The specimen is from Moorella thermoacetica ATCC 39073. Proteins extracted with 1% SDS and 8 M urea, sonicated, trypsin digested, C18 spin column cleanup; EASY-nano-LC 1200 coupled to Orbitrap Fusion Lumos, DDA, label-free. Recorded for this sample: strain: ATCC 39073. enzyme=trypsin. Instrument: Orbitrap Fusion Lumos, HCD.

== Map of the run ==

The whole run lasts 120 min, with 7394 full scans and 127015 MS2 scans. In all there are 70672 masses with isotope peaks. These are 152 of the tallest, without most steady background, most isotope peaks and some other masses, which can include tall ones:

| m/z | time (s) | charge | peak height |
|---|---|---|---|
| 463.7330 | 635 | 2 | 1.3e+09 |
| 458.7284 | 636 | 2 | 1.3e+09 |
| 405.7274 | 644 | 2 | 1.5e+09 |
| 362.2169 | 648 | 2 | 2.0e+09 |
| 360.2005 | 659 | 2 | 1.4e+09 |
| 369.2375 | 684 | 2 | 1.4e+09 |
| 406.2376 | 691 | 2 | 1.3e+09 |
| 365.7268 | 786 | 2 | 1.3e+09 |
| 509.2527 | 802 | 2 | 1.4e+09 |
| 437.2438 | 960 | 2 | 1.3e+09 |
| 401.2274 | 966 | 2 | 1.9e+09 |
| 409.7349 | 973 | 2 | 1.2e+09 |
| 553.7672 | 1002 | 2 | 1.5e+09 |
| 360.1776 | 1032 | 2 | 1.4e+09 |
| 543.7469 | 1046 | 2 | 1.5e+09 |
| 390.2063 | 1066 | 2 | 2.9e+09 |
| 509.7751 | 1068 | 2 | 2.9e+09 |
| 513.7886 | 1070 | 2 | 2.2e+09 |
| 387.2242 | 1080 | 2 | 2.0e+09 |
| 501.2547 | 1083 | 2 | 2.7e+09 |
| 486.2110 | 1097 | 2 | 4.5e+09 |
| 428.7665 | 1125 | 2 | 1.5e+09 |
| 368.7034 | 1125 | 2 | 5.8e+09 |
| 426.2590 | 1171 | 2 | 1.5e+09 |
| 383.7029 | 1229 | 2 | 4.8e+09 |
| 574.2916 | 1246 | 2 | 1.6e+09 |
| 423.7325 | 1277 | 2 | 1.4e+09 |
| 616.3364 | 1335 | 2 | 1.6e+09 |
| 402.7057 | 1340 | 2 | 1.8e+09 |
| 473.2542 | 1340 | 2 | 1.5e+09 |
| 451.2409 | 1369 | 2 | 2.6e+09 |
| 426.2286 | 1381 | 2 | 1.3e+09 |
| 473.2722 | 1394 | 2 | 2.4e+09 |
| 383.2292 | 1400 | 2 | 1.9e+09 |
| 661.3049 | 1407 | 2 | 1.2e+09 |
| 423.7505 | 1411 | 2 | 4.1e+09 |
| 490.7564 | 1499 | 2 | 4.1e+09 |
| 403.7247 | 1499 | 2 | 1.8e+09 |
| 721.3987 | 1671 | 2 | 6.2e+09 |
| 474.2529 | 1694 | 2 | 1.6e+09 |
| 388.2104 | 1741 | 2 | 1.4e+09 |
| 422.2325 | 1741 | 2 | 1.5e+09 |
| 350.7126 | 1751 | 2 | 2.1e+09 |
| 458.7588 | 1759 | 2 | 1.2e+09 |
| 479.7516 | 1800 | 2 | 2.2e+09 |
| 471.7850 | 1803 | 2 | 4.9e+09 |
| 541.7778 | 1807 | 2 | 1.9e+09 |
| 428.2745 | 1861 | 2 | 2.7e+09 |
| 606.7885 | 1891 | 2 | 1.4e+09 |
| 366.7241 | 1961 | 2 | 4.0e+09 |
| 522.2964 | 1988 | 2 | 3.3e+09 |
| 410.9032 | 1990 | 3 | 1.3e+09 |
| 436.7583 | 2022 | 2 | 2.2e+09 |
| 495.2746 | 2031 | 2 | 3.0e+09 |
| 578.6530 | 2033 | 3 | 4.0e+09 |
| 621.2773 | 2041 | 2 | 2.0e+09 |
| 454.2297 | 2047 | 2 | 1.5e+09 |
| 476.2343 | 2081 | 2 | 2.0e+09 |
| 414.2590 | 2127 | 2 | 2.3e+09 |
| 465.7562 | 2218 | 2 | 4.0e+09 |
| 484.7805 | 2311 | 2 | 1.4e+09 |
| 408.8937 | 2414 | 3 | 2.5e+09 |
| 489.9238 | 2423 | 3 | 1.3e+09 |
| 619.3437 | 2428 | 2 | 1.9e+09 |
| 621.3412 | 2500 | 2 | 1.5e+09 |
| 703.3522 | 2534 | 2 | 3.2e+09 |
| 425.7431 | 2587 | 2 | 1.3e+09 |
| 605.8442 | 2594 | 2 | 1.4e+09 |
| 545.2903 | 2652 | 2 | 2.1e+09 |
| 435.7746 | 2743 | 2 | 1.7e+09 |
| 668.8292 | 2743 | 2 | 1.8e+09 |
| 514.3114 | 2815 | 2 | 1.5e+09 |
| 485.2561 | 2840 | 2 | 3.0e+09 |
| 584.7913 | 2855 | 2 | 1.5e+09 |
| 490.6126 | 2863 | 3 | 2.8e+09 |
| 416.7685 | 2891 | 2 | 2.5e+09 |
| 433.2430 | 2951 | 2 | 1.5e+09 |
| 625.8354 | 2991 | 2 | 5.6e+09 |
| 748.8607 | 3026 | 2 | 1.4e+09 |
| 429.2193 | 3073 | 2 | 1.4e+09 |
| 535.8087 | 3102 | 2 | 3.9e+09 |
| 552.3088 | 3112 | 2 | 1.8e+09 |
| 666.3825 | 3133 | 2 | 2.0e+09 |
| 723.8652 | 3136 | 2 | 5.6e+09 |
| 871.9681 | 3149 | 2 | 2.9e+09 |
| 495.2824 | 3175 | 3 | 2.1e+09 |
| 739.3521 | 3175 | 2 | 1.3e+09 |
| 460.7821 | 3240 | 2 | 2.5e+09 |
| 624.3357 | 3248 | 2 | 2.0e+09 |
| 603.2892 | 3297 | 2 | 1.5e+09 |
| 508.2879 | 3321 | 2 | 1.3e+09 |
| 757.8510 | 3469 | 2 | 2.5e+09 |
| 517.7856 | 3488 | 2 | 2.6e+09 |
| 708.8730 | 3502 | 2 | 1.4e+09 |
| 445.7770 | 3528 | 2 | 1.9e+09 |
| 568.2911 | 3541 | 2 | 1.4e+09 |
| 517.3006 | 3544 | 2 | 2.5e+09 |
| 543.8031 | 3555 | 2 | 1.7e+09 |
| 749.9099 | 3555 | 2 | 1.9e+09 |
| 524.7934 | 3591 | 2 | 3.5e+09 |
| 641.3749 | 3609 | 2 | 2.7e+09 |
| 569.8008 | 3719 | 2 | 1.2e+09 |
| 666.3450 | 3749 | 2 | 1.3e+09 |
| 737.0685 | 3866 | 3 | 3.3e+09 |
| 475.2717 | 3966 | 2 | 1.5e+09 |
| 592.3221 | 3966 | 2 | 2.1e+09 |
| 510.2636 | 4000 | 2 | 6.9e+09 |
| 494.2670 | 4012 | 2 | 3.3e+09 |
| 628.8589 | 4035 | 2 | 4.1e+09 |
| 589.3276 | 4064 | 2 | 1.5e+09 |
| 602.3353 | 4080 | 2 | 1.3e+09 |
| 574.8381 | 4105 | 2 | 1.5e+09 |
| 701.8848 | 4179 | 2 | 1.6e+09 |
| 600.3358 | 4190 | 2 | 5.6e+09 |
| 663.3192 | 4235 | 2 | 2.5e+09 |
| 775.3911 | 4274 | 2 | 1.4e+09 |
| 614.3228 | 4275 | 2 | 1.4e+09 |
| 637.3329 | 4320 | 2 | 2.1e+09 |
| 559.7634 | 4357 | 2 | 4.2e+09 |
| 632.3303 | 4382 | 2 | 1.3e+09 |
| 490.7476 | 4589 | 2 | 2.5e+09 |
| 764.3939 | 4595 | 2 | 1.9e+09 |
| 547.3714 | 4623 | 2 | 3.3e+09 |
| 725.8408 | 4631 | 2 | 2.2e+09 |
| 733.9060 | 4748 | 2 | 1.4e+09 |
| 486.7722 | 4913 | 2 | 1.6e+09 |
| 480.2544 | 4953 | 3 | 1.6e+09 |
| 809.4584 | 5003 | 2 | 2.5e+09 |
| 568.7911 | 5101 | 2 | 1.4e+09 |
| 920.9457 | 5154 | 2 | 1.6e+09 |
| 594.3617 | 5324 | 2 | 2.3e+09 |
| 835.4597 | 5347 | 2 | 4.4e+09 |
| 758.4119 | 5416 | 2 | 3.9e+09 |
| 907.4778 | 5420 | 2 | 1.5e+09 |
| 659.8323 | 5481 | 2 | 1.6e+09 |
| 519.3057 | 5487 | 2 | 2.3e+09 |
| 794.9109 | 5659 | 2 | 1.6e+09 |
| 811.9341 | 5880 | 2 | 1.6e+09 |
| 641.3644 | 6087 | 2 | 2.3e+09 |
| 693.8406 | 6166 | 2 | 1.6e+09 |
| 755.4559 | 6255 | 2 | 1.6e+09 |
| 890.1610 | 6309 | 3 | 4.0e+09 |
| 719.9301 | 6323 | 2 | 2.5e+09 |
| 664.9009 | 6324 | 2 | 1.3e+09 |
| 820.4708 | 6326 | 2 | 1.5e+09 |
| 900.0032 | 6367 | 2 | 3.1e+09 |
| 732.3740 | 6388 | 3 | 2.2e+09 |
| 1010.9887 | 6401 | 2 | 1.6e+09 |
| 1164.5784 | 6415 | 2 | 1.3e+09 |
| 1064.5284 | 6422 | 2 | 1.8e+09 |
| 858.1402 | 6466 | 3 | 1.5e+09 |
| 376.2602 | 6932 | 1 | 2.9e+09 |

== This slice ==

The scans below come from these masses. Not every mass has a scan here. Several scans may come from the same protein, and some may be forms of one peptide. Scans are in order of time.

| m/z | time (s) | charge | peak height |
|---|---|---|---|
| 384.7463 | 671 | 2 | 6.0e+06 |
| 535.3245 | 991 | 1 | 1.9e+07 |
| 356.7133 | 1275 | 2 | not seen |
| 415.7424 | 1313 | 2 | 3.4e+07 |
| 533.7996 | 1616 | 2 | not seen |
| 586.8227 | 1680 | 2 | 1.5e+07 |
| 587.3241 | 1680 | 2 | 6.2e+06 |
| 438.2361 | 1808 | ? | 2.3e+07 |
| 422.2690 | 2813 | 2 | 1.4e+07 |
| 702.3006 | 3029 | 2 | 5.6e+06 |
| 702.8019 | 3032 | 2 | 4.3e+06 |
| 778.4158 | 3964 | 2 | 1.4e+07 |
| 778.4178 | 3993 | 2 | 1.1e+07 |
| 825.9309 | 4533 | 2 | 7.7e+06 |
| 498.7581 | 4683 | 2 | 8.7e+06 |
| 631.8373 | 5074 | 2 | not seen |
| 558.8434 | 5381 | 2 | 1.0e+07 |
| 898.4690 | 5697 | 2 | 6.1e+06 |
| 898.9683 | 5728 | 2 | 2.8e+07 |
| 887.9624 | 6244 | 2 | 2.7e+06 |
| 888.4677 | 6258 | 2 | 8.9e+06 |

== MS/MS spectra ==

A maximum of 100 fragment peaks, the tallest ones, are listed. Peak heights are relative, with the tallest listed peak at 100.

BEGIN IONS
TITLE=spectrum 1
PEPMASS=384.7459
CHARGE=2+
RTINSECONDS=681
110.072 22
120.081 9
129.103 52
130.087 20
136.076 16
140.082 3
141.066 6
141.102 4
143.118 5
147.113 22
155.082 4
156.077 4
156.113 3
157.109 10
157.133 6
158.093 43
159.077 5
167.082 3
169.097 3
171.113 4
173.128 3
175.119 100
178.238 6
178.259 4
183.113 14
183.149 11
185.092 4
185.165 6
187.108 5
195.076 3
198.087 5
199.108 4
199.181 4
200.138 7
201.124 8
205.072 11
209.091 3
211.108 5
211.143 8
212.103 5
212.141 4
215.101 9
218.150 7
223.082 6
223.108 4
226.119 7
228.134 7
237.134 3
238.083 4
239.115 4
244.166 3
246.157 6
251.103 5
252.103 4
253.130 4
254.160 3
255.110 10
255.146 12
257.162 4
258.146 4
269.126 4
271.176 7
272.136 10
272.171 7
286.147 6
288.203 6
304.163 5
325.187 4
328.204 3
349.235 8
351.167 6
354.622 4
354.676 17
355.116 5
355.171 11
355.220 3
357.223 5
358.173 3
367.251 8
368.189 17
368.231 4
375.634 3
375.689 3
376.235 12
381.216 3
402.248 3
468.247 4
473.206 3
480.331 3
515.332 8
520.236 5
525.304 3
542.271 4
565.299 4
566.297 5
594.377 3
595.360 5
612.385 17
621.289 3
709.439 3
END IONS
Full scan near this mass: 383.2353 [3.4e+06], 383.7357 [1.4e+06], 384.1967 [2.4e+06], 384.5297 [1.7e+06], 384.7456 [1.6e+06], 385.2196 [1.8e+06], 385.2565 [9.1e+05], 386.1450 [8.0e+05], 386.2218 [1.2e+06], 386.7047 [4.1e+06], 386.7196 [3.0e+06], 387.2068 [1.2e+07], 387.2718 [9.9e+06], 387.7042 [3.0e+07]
Assigned peaks: 157.109 is y1-18, 158.093 is y1-17, 175.119 is y1, 228.134 is int VAG, 237.134 is b2-17, 254.160 is b2, 286.147 is y3-17, 349.235 is b3-18, 367.251 is b3, 376.235 is parent-17^2, 402.248 is y4, 515.332 is y5, 594.377 is b6, 595.360 is y6-17, 612.385 is y6
Top candidate: RPLVAGR, good

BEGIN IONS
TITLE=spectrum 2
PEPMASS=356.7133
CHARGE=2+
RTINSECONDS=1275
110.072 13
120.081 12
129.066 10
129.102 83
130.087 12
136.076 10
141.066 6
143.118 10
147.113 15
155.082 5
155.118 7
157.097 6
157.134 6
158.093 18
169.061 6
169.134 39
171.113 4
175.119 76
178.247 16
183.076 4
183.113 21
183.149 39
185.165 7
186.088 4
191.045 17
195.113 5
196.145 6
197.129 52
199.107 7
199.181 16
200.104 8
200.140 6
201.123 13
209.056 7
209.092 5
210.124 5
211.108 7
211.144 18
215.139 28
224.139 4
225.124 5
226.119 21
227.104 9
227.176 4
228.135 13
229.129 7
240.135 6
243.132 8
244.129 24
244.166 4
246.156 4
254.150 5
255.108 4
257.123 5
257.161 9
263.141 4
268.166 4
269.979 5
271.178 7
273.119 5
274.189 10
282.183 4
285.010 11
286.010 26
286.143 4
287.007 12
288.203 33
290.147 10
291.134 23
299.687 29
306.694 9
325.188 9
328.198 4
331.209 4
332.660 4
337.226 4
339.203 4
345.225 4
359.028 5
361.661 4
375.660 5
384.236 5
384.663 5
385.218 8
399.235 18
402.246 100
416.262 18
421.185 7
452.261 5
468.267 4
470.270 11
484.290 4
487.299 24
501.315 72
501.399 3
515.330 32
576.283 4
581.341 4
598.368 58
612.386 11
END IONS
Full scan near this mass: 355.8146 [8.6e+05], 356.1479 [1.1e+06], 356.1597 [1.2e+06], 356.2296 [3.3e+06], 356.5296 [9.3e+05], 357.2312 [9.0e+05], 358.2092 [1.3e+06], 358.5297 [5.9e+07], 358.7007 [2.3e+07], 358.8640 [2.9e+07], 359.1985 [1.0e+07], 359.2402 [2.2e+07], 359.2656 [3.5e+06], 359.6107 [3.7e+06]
Assigned peaks: 155.082 is b2, 158.093 is y1-17, 175.119 is y1, 325.188 is b4, 328.198 is y6^2, 484.290 is y4-17
Top candidate: GPGLGRR, speculative

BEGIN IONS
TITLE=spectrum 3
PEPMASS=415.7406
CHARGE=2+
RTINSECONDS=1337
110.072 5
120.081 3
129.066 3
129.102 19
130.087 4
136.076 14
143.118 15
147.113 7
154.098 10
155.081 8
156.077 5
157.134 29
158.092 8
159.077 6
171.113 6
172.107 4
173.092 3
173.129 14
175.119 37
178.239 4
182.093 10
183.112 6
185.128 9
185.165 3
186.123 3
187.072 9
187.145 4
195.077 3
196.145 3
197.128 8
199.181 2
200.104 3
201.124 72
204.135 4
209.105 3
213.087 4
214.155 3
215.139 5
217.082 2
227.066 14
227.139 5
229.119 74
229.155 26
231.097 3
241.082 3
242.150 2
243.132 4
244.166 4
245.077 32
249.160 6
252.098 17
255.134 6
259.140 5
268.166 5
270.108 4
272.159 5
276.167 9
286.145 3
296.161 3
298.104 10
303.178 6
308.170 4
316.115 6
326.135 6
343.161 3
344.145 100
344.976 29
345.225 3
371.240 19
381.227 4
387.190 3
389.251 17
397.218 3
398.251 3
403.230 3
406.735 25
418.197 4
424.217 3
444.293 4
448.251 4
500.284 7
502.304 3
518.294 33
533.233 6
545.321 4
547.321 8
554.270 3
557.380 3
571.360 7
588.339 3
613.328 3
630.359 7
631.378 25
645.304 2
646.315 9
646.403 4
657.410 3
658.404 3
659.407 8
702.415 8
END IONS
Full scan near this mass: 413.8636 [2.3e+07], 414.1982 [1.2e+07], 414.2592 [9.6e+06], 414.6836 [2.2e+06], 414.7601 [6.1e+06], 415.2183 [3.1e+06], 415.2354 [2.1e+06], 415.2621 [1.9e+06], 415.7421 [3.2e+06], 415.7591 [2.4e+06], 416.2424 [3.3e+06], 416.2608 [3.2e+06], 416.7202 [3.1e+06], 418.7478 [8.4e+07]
Assigned peaks: 158.092 is y1-17, 172.107 is a2, 175.119 is y1, 182.093 is b2-18, 200.104 is b2, 259.140 is y2-17, 276.167 is y2, 296.161 is b3-17, 371.240 is y3-18, 389.251 is y3, 406.735 is parent-18^2, 424.217 is b4-18, 500.284 is y4-18, 518.294 is y4, 631.378 is y5, 702.415 is y6
Top candidate: QAIEITR, firm

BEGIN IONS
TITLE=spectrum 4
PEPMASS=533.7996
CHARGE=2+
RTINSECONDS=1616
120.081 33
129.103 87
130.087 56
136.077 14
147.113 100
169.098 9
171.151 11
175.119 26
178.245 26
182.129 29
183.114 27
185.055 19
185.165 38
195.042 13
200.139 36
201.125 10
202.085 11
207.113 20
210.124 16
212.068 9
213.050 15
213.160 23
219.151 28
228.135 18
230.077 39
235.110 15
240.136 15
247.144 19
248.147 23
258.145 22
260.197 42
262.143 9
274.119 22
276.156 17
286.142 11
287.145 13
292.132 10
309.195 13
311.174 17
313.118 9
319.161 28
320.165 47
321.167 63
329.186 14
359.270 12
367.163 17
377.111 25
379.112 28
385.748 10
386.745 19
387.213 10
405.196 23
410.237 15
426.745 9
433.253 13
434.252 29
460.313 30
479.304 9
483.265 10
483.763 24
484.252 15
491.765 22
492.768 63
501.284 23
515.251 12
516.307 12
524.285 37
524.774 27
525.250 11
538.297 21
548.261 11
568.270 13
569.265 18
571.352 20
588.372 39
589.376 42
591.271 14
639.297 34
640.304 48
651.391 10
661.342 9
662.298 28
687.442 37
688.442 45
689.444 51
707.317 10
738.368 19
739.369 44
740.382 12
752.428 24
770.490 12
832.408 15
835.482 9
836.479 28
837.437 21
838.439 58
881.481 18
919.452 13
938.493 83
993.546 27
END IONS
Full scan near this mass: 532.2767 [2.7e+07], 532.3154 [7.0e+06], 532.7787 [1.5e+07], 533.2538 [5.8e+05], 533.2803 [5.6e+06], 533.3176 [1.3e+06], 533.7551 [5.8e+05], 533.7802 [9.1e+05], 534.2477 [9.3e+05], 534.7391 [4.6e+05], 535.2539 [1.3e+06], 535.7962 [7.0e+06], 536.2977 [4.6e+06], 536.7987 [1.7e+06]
Assigned peaks: 136.077 is imm Y, 169.098 is b2-17, 175.119 is y1, 538.297 is y4, 651.391 is y5, 752.428 is y6, 881.481 is y7, 938.493 is y8
Top candidate: KGETIYSLR, good
Likely also present: DNM[Oxidation]VQTVIK (2+, m/z 532.28): 147.113 is y1, 230.077 is b2, 260.197 is y2, 377.111 is b3, 460.313 is y4, 588.372 is y5, 687.442 is y6

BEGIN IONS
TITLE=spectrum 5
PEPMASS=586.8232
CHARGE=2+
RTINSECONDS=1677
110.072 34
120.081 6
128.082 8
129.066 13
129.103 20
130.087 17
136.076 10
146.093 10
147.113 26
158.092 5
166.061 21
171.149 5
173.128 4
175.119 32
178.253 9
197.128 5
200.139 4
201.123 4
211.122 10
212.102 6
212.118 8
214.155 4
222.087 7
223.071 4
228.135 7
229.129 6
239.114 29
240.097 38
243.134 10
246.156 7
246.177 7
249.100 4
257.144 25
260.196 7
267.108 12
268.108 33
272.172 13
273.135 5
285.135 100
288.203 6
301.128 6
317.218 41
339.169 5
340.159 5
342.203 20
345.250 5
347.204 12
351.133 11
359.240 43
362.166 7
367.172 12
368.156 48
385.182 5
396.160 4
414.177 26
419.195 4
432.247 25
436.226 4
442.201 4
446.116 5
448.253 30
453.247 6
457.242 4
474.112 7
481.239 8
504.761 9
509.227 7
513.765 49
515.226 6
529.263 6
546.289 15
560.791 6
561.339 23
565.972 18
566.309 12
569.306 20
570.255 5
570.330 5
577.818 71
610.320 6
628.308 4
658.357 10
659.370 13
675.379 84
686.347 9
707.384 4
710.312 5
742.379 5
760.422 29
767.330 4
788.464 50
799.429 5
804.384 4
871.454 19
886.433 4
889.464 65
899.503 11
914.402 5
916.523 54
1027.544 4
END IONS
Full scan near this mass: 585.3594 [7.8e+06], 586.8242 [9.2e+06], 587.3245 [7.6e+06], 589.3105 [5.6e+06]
Assigned peaks: 158.092 is y1-17, 175.119 is y1, 229.129 is a2, 239.114 is b2-18, 240.097 is b2-17, 246.156 is y2, 347.204 is y3, 367.172 is b3-18, 368.156 is b3-17, 385.182 is b3, 448.253 is y4, 481.239 is b4-17, 561.339 is y5, 577.818 is parent-18^2, 658.357 is y6-17, 675.379 is y6, 707.384 is b6-18, 788.464 is y7, 899.503 is y8-17, 916.523 is y8
Top candidate: QQQINLTTAR, firm

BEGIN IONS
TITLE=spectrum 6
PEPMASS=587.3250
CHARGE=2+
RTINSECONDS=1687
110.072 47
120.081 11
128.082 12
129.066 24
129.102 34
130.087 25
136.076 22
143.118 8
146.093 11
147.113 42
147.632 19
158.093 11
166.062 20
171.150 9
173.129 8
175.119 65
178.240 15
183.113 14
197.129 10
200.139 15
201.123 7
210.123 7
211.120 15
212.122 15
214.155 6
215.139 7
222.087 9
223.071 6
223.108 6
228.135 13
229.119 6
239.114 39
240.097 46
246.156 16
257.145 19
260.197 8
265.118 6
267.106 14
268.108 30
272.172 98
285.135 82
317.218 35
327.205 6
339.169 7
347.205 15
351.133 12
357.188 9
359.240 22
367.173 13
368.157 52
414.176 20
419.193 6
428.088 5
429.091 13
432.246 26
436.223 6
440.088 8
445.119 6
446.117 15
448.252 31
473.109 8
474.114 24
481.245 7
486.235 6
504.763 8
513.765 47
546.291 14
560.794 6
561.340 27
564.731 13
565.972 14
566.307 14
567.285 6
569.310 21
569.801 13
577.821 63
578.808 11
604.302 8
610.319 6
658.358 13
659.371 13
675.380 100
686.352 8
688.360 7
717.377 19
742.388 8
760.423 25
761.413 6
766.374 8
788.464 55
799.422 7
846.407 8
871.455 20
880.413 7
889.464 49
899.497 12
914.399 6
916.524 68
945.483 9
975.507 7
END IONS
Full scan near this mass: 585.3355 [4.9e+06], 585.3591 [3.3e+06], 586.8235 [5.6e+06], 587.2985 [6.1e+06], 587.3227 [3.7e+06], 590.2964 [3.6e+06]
Assigned peaks: 158.093 is y1-17, 175.119 is y1, 239.114 is b2-18, 240.097 is b2-17, 246.156 is y2, 347.205 is y3, 357.188 is a3, 367.173 is b3-18, 368.157 is b3-17, 448.252 is y4, 481.245 is b4-17, 561.340 is y5, 577.821 is parent-18^2, 658.358 is y6-17, 675.380 is y6, 788.464 is y7, 899.497 is y8-17, 916.524 is y8
Top candidate: QQQINLTTAR as its M+1 isotope, firm

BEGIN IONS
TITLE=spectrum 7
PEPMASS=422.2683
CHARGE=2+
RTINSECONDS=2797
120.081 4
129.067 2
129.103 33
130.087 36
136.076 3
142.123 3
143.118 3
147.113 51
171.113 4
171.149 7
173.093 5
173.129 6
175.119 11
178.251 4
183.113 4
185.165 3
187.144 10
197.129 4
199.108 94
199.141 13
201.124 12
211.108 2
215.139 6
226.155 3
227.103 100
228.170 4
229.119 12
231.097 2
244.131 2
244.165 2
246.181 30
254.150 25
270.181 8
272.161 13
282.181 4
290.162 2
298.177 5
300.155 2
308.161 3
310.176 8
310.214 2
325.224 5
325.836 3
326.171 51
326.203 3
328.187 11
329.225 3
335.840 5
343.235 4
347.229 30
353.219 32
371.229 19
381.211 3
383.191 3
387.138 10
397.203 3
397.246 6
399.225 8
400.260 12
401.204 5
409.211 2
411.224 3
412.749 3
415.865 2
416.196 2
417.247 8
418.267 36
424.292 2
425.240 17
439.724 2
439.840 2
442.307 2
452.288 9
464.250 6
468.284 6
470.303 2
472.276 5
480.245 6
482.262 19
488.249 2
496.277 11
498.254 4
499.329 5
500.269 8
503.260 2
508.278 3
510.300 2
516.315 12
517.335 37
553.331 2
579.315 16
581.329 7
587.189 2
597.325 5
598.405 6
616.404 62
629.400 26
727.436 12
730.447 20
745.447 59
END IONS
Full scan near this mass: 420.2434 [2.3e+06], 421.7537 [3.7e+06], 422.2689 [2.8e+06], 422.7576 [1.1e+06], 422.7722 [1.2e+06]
Assigned peaks: 175.119 is y1, 187.144 is a2, 197.129 is b2-18, 215.139 is b2, 310.214 is b3-18, 417.247 is y3, 516.315 is y4, 629.400 is y5, 730.447 is y6
Top candidate: ITLVIER, good
Likely also present: APLAEVIK (2+, m/z 420.76): 147.113 is y1, 282.181 is b3, 353.219 is b4, 482.262 is b5, 581.329 is b6

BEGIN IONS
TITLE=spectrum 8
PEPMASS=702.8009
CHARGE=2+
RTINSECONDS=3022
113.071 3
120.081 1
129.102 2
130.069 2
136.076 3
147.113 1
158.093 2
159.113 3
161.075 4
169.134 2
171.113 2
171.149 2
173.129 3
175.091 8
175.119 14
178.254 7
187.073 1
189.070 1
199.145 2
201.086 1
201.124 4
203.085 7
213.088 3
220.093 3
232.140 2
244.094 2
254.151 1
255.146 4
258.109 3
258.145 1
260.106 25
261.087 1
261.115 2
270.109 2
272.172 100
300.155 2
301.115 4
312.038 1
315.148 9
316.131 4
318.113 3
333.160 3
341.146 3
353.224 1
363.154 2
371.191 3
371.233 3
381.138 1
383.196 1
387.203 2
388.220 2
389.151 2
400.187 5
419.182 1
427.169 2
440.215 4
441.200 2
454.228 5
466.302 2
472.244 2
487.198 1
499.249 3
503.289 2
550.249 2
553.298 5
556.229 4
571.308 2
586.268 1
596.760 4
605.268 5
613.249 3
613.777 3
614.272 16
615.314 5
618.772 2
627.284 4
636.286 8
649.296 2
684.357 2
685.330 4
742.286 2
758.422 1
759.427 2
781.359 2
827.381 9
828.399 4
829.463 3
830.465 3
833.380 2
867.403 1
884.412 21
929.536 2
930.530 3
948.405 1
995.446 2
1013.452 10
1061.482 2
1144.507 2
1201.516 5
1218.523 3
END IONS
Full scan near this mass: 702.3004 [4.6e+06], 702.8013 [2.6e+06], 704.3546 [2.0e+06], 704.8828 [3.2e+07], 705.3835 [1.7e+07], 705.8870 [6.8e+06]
Assigned peaks: 158.093 is y1-17, 161.075 is int GM-28, 175.091 is a2, 175.119 is y1, 187.073 is int EG, 189.070 is int GM, 203.085 is b2, 213.088 is int PD, 255.146 is y2-17, 260.106 is b3, 270.109 is int GPD, 272.172 is y2, 318.113 is int GME, 383.196 is int GPDL, 387.203 is y3, 389.151 is int AGME, 441.200 is int PDLD, 556.229 is int PDLDD, 615.314 is y5, 827.381 is y7, 884.412 is y8, 995.446 is y9-18, 1013.452 is y9, 1144.507 is y10, 1201.516 is y11
Top candidate: MAGMEGPDLDDPR as its M+1 isotope, firm

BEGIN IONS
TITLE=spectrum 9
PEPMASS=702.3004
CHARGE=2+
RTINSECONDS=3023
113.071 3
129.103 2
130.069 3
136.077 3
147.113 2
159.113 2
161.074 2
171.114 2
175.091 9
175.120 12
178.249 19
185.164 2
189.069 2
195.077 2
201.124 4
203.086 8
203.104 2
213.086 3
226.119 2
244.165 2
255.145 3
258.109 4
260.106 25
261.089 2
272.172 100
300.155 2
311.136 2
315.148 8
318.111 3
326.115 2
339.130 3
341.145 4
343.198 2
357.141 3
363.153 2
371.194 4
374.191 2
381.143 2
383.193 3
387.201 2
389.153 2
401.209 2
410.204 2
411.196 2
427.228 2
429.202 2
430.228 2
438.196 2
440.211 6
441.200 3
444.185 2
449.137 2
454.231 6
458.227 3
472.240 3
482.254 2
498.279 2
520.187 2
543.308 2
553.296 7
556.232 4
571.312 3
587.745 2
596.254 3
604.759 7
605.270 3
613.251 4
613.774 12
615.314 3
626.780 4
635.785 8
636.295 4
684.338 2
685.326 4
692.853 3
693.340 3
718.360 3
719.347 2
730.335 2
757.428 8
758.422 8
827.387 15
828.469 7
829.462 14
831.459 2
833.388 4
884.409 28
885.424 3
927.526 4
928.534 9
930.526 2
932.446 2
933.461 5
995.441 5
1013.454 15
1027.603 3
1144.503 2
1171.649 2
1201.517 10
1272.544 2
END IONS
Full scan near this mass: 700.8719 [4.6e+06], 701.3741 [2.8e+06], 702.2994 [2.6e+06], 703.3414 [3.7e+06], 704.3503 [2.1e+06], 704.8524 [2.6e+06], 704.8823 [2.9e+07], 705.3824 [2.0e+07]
Assigned peaks: 161.074 is int GM-28, 175.091 is a2, 175.120 is y1, 189.069 is int GM, 203.086 is b2, 213.086 is int PD, 255.145 is y2-17, 260.106 is b3, 261.089 is int ME, 272.172 is y2, 318.111 is int GME, 383.193 is int GPDL, 387.201 is y3, 441.200 is int PDLD, 520.187 is b5, 615.314 is y5, 730.335 is y6, 827.387 is y7, 884.409 is y8, 995.441 is y9-18, 1013.454 is y9, 1144.503 is y10, 1201.517 is y11, 1272.544 is y12
Top candidate: MAGMEGPDLDDPR, firm

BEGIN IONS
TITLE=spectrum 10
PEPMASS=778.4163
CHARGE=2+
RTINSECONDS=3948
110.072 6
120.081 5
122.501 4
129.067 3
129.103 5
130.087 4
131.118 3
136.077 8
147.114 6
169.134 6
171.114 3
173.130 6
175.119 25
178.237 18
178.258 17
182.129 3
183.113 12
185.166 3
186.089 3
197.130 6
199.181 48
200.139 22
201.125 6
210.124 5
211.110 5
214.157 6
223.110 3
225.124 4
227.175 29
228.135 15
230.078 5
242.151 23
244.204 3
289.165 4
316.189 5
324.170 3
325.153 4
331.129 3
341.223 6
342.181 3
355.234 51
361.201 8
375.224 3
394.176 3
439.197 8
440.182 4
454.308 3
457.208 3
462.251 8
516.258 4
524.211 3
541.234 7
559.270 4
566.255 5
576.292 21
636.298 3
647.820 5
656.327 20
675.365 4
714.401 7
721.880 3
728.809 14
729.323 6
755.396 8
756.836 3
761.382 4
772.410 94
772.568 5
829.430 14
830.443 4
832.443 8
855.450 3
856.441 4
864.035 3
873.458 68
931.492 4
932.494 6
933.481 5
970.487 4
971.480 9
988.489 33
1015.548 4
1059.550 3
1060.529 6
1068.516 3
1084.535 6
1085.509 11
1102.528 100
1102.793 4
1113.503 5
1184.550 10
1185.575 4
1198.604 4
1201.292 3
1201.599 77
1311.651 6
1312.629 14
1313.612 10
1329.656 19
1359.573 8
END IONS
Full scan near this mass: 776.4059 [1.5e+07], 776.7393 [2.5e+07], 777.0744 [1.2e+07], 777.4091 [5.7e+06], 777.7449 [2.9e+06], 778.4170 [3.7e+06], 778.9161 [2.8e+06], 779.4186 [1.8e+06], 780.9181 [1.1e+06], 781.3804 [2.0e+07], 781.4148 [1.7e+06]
Assigned peaks: 169.134 is int PV-28, 175.119 is y1, 197.130 is int PV, 199.181 is a2, 200.139 is int QV-28, 214.157 is int LQ-28, 227.175 is b2, 228.135 is int QV, 230.078 is int ND, 242.151 is int LQ, 342.181 is int QVN, 355.234 is b3, 361.201 is y2, 454.308 is b4, 457.208 is int QVND, 462.251 is y3, 559.270 is y4-17, 576.292 is y4, 656.327 is y11-18^2, 675.365 is y5, 721.880 is y12^2, 755.396 is y6-17, 772.410 is y6, 855.450 is y7-18, 856.441 is y7-17, 873.458 is y7, 970.487 is y8-18, 988.489 is y8, 1084.535 is y9-18, 1085.509 is y9-17, 1102.528 is y9, 1201.599 is y10, 1311.651 is y11-18, 1312.629 is y11-17, 1329.656 is y11
Top candidate: ILQVNDTPVNTWR, firm

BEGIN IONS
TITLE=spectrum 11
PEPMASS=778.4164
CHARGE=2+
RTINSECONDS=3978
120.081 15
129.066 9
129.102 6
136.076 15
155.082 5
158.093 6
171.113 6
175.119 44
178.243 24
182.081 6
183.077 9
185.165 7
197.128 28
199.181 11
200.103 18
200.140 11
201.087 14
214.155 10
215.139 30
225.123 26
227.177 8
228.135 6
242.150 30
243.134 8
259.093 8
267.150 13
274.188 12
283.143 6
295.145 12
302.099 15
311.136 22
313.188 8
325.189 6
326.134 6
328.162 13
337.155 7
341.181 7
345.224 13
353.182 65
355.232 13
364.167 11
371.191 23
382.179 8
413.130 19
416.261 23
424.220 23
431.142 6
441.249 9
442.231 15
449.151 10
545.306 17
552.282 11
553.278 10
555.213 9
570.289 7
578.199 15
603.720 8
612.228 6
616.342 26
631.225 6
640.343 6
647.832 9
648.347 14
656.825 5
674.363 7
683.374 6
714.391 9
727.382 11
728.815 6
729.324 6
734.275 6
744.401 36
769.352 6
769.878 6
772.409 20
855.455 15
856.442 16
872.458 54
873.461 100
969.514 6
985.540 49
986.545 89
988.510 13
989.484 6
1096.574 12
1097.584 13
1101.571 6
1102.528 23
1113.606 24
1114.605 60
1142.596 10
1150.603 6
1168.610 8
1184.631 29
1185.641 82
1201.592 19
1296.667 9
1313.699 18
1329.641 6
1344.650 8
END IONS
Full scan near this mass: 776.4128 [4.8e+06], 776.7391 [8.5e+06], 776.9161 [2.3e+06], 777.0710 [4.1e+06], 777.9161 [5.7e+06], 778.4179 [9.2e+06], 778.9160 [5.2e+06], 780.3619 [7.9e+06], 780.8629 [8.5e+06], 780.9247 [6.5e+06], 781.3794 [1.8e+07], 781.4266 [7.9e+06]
Assigned peaks: 158.093 is y1-17, 175.119 is y1, 215.139 is a2, 225.123 is b2-18, 242.150 is int AAV, 243.134 is b2, 274.188 is y2, 313.188 is int LQA, 328.162 is int QAQ, 345.224 is y3, 353.182 is b3-18, 371.191 is b3, 416.261 is y4, 424.220 is b4-18, 441.249 is int LQAQ, 442.231 is b4, 545.306 is y5, 552.282 is b5-18, 570.289 is b5, 616.342 is y6, 648.347 is y12-17^2, 683.374 is b6, 727.382 is y7-17, 744.401 is y7, 872.458 is y8, 985.540 is y9, 986.545 is y9 13C, 1096.574 is y10-17, 1097.584 is y10-17 13C, 1113.606 is y10, 1114.605 is y10 13C, 1184.631 is y11, 1185.641 is y11 13C
Top candidate: ELQAQLQQAEAAVR as its M+1 isotope, good
Likely also present: ILQVNDTPVNTWR (2+, m/z 778.41): 227.177 is b2, 355.232 is b3, 772.409 is y6, 873.461 is y7, 1102.528 is y9, 1201.592 is y10

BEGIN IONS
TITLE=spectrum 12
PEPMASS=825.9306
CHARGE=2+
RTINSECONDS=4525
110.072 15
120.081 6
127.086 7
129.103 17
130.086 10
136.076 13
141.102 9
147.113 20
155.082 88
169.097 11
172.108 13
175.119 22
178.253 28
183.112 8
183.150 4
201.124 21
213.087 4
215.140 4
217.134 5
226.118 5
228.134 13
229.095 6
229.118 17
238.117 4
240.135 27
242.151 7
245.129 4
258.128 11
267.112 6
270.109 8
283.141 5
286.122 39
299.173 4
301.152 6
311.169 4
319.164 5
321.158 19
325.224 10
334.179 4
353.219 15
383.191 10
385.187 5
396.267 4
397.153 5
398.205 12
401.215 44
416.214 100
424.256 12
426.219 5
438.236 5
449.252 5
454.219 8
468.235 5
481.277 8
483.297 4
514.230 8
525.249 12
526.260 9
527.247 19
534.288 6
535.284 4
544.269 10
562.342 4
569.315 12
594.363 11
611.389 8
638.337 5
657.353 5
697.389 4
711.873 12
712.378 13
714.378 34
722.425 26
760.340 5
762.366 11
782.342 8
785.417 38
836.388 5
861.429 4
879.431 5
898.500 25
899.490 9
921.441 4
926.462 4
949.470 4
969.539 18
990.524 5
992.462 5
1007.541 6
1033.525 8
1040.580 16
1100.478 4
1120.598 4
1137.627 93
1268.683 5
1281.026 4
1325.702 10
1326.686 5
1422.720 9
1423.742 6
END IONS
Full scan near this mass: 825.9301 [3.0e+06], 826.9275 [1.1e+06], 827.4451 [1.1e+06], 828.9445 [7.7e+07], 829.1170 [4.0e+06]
Assigned peaks: 127.086 is int PG-28, 129.103 is y1-18, 130.086 is y1-17, 141.102 is int PA-28, 147.113 is y1, 155.082 is int PG, 169.097 is int PA, 201.124 is a2, 226.118 is int QP, 229.118 is b2, 240.135 is int PAA, 242.151 is int LQ, 270.109 is int PGD, 283.141 is int QPG, 286.122 is int PGM, 299.173 is int GLQ, 301.152 is y3-18, 319.164 is y3, 353.219 is int PAAL, 383.191 is b4, 398.205 is y4-18, 416.214 is y4, 424.256 is int PAALA, 481.277 is int PAALAG, 514.230 is b5, 525.249 is int PGMPAA, 526.260 is y5-18, 527.247 is y5-17, 544.269 is y5, 569.315 is y12^2, 657.353 is y6, 711.873 is y15^2, 712.378 is y15^2 13C, 714.378 is y7, 785.417 is y8, 898.500 is y9, 969.539 is y10, 1040.580 is y11, 1120.598 is y12-17, 1137.627 is y12, 1268.683 is y13, 1325.702 is y14, 1422.720 is y15
Top candidate: VEPGMPAALAGLQPGDK, firm

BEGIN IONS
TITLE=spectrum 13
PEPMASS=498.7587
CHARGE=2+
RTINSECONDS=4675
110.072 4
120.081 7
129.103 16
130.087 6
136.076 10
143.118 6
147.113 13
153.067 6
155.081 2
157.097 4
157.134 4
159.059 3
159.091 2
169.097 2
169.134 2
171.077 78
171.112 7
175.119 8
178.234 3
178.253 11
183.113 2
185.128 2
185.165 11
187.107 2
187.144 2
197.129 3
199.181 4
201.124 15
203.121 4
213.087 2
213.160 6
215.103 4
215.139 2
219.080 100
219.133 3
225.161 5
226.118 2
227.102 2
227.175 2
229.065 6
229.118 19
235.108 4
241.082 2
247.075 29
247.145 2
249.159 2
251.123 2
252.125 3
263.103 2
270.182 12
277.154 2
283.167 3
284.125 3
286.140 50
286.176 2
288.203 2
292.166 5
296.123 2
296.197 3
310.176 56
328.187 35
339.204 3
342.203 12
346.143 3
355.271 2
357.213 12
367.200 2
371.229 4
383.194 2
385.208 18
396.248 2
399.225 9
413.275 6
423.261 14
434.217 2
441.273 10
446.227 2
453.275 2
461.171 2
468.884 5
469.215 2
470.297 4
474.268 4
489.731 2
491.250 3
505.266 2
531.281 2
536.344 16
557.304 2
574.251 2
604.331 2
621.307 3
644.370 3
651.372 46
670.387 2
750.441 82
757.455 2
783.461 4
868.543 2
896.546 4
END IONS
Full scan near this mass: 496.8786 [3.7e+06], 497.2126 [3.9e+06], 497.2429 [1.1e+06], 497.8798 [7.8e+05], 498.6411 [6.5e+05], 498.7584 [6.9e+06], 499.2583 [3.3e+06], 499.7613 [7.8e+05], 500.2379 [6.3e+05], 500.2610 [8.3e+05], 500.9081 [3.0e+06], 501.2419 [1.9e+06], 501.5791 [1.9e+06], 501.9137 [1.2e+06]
Assigned peaks: 129.103 is y1-18, 130.087 is y1-17, 136.076 is imm Y, 147.113 is y1, 187.107 is int VD-28, 199.181 is int LI-28, 201.124 is int DL-28, 215.103 is int VD, 219.080 is a2, 227.175 is int LI, 229.065 is b2-18, 229.118 is int DL, 247.075 is b2, 249.159 is int IY-28, 277.154 is int IY, 292.166 is y2-18, 310.176 is y2, 328.187 is int VDL, 342.203 is int DLI, 346.143 is b3, 423.261 is y3, 441.273 is int VDLI, 461.171 is b4, 505.266 is int DLIY, 536.344 is y4, 574.251 is b5, 651.372 is y5, 750.441 is y6
Top candidate: DMVDLIYK, firm

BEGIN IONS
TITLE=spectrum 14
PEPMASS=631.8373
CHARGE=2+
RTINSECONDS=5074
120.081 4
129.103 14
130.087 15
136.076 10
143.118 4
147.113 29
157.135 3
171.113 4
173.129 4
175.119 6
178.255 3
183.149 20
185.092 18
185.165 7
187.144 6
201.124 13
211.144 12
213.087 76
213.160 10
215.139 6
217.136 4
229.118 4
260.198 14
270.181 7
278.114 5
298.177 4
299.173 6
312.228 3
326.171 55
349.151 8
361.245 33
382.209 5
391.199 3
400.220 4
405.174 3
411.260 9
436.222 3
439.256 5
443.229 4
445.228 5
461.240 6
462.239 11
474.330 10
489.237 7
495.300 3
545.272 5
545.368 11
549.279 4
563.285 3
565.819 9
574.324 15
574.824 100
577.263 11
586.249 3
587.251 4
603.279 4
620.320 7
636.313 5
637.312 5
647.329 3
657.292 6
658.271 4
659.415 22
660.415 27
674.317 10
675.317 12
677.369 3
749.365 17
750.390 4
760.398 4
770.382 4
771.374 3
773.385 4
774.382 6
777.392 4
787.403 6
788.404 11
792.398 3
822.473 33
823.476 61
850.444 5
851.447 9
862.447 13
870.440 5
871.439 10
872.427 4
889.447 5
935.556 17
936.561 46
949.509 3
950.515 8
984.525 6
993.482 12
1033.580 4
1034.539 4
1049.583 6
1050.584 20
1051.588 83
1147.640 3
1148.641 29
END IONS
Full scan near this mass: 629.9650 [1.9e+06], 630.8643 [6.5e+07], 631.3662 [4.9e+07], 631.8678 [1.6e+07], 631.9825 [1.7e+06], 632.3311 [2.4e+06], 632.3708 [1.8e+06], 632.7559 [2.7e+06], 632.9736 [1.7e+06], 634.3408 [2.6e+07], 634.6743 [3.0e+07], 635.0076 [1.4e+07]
Assigned peaks: 129.103 is y1-18, 130.087 is y1-17, 147.113 is y1, 201.124 is a2, 229.118 is b2, 260.198 is y2, 361.245 is y3, 574.324 is y10^2, 657.292 is b6-17, 674.317 is b6, 1147.640 is y10
Top candidate: DLQAVM[Oxidation]EVTLK, tentative
Likely also present: LPDLYNAITIK (2+, m/z 630.86): 211.144 is b2, 326.171 is b3, 439.256 is b4, 474.330 is y4, 545.368 is y5, 787.403 is b7, 822.473 is y7, 935.556 is y8, 1050.584 is y9

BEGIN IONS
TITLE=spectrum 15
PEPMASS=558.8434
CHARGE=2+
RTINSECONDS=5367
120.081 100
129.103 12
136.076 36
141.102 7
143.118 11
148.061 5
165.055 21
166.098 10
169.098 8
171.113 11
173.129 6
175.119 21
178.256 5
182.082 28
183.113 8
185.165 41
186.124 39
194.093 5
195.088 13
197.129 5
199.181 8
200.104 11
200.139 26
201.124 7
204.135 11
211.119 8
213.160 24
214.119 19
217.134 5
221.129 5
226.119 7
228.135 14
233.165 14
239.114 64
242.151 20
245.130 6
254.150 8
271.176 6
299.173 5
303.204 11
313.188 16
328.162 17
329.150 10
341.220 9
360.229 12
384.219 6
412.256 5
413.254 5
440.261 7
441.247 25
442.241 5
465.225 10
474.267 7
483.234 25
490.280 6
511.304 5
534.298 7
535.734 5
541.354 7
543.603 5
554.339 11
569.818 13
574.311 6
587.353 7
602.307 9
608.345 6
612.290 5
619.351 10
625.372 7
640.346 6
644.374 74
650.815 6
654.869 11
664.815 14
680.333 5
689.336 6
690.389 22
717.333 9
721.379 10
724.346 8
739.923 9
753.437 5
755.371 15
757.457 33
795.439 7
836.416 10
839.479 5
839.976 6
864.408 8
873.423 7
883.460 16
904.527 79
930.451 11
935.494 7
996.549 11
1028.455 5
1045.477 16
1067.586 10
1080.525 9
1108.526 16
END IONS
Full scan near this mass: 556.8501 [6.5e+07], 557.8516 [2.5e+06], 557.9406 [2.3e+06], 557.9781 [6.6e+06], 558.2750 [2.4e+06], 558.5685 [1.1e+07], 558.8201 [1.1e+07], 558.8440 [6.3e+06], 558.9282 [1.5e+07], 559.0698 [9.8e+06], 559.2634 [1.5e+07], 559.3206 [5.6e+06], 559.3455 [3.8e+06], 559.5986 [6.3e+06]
Assigned peaks: 120.081 is imm F, 175.119 is y1, 185.165 is a2, 213.160 is b2, 360.229 is b3, 474.267 is y4, 587.353 is y5, 644.374 is y6, 757.457 is y7, 904.527 is y8
Top candidate: LVFLGLEAVR, firm

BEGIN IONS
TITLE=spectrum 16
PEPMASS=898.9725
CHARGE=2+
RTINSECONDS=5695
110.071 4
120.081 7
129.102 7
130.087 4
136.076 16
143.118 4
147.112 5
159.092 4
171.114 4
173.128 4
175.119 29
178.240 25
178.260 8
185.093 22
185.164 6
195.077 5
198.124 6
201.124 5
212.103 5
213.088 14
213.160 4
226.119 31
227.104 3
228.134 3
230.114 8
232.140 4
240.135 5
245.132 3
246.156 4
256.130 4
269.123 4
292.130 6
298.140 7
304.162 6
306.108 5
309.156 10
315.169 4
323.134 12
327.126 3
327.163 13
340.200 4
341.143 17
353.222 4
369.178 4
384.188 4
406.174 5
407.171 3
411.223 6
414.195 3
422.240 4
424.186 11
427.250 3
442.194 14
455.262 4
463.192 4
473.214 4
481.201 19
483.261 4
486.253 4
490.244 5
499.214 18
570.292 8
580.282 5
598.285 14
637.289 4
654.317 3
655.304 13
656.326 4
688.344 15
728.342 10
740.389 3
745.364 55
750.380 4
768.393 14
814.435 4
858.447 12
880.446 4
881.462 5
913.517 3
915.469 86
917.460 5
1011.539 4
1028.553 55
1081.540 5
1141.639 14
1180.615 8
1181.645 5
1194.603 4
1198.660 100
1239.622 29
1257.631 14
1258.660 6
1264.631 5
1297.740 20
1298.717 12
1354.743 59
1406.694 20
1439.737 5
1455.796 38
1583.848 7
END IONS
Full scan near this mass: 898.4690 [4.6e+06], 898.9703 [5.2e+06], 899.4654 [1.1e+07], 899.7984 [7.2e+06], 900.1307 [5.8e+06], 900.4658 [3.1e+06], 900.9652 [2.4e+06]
Assigned peaks: 143.118 is int GL-28, 159.092 is imm W, 171.114 is int GL, 175.119 is y1, 185.093 is a2, 195.077 is b2-18, 198.124 is int PQ-28, 212.103 is int QT-18, 213.088 is b2, 226.119 is int PQ, 228.134 is int GIG, 230.114 is int QT, 256.130 is int GPT, 304.162 is y2, 315.169 is int TGVG, 323.134 is b3-18, 341.143 is b3, 384.188 is int PQTG, 414.195 is a4, 424.186 is b4-18, 442.194 is b4, 473.214 is y3-17, 481.201 is b5-18, 490.244 is y3, 499.214 is b5, 570.292 is a6, 598.285 is b6, 637.289 is b7-18, 655.304 is b7, 688.344 is y5, 728.342 is y6-17, 740.389 is a8, 745.364 is y6, 750.380 is b8-18, 768.393 is b8, 858.447 is y7, 881.462 is b9, 915.469 is y8, 1011.539 is y9-17, 1028.553 is y9, 1141.639 is y10, 1181.645 is y11-17, 1198.660 is y11, 1297.740 is y12, 1354.743 is y13, 1455.796 is y14, 1583.848 is y15
Top candidate: DPQTGVGLIGIGPTWER as its M+1 isotope, firm

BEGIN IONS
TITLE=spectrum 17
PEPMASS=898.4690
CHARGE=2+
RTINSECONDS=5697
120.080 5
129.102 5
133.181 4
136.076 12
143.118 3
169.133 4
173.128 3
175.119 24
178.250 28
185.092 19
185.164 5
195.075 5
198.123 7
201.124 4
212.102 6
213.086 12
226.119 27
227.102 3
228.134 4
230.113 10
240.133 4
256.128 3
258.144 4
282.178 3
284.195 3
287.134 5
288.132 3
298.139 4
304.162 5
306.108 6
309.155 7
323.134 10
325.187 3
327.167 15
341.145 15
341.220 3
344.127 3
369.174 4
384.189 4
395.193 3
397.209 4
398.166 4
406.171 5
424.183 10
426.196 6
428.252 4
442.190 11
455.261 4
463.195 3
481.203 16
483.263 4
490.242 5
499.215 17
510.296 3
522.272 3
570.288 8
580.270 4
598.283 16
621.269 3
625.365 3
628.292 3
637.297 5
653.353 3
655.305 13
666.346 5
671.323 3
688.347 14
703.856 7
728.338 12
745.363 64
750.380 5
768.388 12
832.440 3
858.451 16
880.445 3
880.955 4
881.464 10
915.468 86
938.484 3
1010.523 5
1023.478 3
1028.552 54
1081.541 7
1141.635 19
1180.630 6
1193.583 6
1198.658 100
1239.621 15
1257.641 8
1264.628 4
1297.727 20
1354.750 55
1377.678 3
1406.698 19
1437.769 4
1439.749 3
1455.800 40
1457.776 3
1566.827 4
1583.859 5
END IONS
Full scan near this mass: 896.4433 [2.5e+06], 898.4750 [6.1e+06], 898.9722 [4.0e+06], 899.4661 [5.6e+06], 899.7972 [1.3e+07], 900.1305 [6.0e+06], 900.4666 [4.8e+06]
Assigned peaks: 175.119 is y1, 185.092 is a2, 195.075 is b2-18, 198.123 is int PQ-28, 212.102 is int QT-18, 213.086 is b2, 226.119 is int PQ, 228.134 is int GIG, 230.113 is int QT, 240.133 is int TGV-18, 256.128 is int GPT, 258.144 is int TGV, 284.195 is int GLI, 287.134 is y2-17, 288.132 is int TW, 304.162 is y2, 309.155 is int PQT-18, 323.134 is b3-18, 325.187 is int GIGP, 327.167 is int PQT, 341.145 is b3, 341.220 is int GLIG, 384.189 is int PQTG, 424.183 is b4-18, 442.190 is b4, 481.203 is b5-18, 490.242 is y3, 499.215 is b5, 570.288 is a6, 580.270 is b6-18, 598.283 is b6, 637.297 is b7-18, 655.305 is b7, 688.347 is y5, 728.338 is y6-17, 745.363 is y6, 750.380 is b8-18, 768.388 is b8, 832.440 is y16-17^2, 858.451 is y7, 915.468 is y8, 1028.552 is y9, 1141.635 is y10, 1198.658 is y11, 1297.727 is y12, 1354.750 is y13, 1455.800 is y14, 1566.827 is y15-17, 1583.859 is y15
Top candidate: DPQTGVGLIGIGPTWER, firm

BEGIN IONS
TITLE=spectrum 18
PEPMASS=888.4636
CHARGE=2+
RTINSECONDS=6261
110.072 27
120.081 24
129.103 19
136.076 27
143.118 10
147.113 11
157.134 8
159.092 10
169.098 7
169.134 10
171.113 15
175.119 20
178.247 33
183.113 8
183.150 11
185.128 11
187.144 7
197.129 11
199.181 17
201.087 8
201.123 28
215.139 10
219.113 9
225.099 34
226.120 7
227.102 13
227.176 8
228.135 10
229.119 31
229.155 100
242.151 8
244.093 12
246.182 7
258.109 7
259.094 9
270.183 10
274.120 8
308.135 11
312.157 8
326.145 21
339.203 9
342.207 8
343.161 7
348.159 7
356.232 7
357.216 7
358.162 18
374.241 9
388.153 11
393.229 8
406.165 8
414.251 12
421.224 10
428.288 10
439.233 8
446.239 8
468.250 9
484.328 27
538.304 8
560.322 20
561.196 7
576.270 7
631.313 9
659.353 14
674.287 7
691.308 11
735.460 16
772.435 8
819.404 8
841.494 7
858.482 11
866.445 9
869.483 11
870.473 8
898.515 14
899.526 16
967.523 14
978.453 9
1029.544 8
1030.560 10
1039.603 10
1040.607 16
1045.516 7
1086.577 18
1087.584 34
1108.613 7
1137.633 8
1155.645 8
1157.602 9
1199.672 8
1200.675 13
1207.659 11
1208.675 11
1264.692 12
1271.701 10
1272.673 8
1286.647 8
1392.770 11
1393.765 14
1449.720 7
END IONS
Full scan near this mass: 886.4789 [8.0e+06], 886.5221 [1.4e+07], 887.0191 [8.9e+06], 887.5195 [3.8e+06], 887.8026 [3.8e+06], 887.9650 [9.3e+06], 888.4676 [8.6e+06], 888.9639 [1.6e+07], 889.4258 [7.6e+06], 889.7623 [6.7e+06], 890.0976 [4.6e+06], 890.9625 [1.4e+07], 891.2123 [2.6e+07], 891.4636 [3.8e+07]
Assigned peaks: 120.081 is imm F, 129.103 is y1-18, 147.113 is y1, 159.092 is imm W, 201.123 is a2, 226.120 is int GPA, 229.119 is b2, 229.155 is y2-17, 242.151 is int AIG, 246.182 is y2, 339.203 is int GPAL, 348.159 is int EFA, 356.232 is y3-18, 357.216 is y3-17, 358.162 is b3, 374.241 is y3, 388.153 is int EEF-18, 406.165 is int EEF, 560.322 is y4, 576.270 is b5, 841.494 is y7, 898.515 is y8, 899.526 is y8 13C, 1086.577 is y10, 1087.584 is y10 13C, 1199.672 is y11, 1200.675 is y11 13C
Top candidate: VEEFAIGMGPALWQVK as its M+1 isotope, firm

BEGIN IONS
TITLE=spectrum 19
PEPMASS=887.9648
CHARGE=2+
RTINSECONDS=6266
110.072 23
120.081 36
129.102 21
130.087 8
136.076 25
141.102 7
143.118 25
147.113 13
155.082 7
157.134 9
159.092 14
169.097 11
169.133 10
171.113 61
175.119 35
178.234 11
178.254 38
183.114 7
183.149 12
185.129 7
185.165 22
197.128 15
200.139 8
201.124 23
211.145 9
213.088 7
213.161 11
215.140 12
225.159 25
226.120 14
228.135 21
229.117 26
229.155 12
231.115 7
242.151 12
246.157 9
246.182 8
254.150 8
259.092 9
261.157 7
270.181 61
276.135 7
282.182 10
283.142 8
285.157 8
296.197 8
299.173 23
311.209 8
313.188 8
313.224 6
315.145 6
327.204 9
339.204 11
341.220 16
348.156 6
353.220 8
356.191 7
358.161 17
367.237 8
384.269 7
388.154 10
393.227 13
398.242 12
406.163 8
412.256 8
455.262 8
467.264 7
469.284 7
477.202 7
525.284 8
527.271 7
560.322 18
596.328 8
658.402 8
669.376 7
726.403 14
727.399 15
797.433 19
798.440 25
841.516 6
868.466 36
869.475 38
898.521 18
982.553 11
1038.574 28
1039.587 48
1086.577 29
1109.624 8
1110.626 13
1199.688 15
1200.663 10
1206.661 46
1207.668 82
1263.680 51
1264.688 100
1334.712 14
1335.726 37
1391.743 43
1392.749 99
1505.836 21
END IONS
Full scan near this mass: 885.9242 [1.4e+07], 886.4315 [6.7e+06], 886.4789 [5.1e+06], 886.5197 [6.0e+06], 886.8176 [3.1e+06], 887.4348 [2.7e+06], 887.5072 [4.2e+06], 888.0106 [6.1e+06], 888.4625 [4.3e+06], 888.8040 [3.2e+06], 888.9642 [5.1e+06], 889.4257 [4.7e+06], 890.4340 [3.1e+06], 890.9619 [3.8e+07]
Assigned peaks: 120.081 is imm F, 129.102 is y1-18, 130.087 is y1-17, 147.113 is y1, 159.092 is imm W, 201.124 is a2, 229.117 is b2, 229.155 is y2-17, 246.182 is y2, 358.161 is b3, 560.322 is y4, 898.521 is y8, 1086.577 is y10
Top candidate: VEEFAIGMGPALWQVK, fair

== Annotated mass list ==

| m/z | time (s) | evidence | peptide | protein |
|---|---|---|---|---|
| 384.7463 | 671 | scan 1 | RPLVAGR | ABC1 atypical kinase-like domain-containing protein (A0A1J5NL26) |
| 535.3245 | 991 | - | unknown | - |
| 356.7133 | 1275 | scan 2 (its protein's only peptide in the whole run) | GPGLGRR (only a guess) | DUF5320 domain-containing protein (Q2RIL3), if the peptide is right (rests on one peptide) |
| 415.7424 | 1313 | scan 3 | QAIEITR | Zinc metalloprotease (Q2RJN3) |
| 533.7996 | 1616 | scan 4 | KGETIYSLR | Zinc metalloprotease (Q2RJN3) |
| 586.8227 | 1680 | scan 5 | QQQINLTTAR | Zinc metalloprotease (Q2RJN3) |
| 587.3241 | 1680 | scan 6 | QQQINLTTAR as its M+1 isotope | Zinc metalloprotease (Q2RJN3) |
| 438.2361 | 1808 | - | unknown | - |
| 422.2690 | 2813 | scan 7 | ITLVIER | Zinc metalloprotease (Q2RJN3) |
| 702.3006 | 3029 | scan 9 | MAGMEGPDLDDPR | Zinc metalloprotease (Q2RJN3) |
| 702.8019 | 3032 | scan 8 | MAGMEGPDLDDPR as its M+1 isotope | Zinc metalloprotease (Q2RJN3) |
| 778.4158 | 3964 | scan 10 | ILQVNDTPVNTWR | Zinc metalloprotease (Q2RJN3) |
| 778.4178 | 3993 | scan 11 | ELQAQLQQAEAAVR as its M+1 isotope | Secretion protein HlyD (Q2RG30) |
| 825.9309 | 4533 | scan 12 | VEPGMPAALAGLQPGDK | Zinc metalloprotease (Q2RJN3) |
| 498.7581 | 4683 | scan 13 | DMVDLIYK | Zinc metalloprotease (Q2RJN3) |
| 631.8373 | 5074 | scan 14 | DLQAVM[Oxidation]EVTLK (uncertain) | ABC1 atypical kinase-like domain-containing protein (A0A1J5NL26), if the peptide is right |
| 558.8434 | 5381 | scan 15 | LVFLGLEAVR | Zinc metalloprotease (Q2RJN3) |
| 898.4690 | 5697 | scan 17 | DPQTGVGLIGIGPTWER | Zinc metalloprotease (Q2RJN3) |
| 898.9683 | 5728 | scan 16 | DPQTGVGLIGIGPTWER as its M+1 isotope | Zinc metalloprotease (Q2RJN3) |
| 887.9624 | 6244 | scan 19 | VEEFAIGMGPALWQVK (uncertain) | Zinc metalloprotease (Q2RJN3), if the peptide is right |
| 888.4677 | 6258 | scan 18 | VEEFAIGMGPALWQVK as its M+1 isotope | Zinc metalloprotease (Q2RJN3) |

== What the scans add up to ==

- Scans 3, 4, 5, 6, 7, 8, 9, 10, 12, 13, 15, 16, 17 and 18: 11 peptides of Zinc metalloprotease (Moth_1042, Q2RJN3). These scans cover residues 32-56, 66-78, 126-163, 169-175, 179-205, 218-224 and 290-299 of its 336 residues. Scan 19 may belong here too.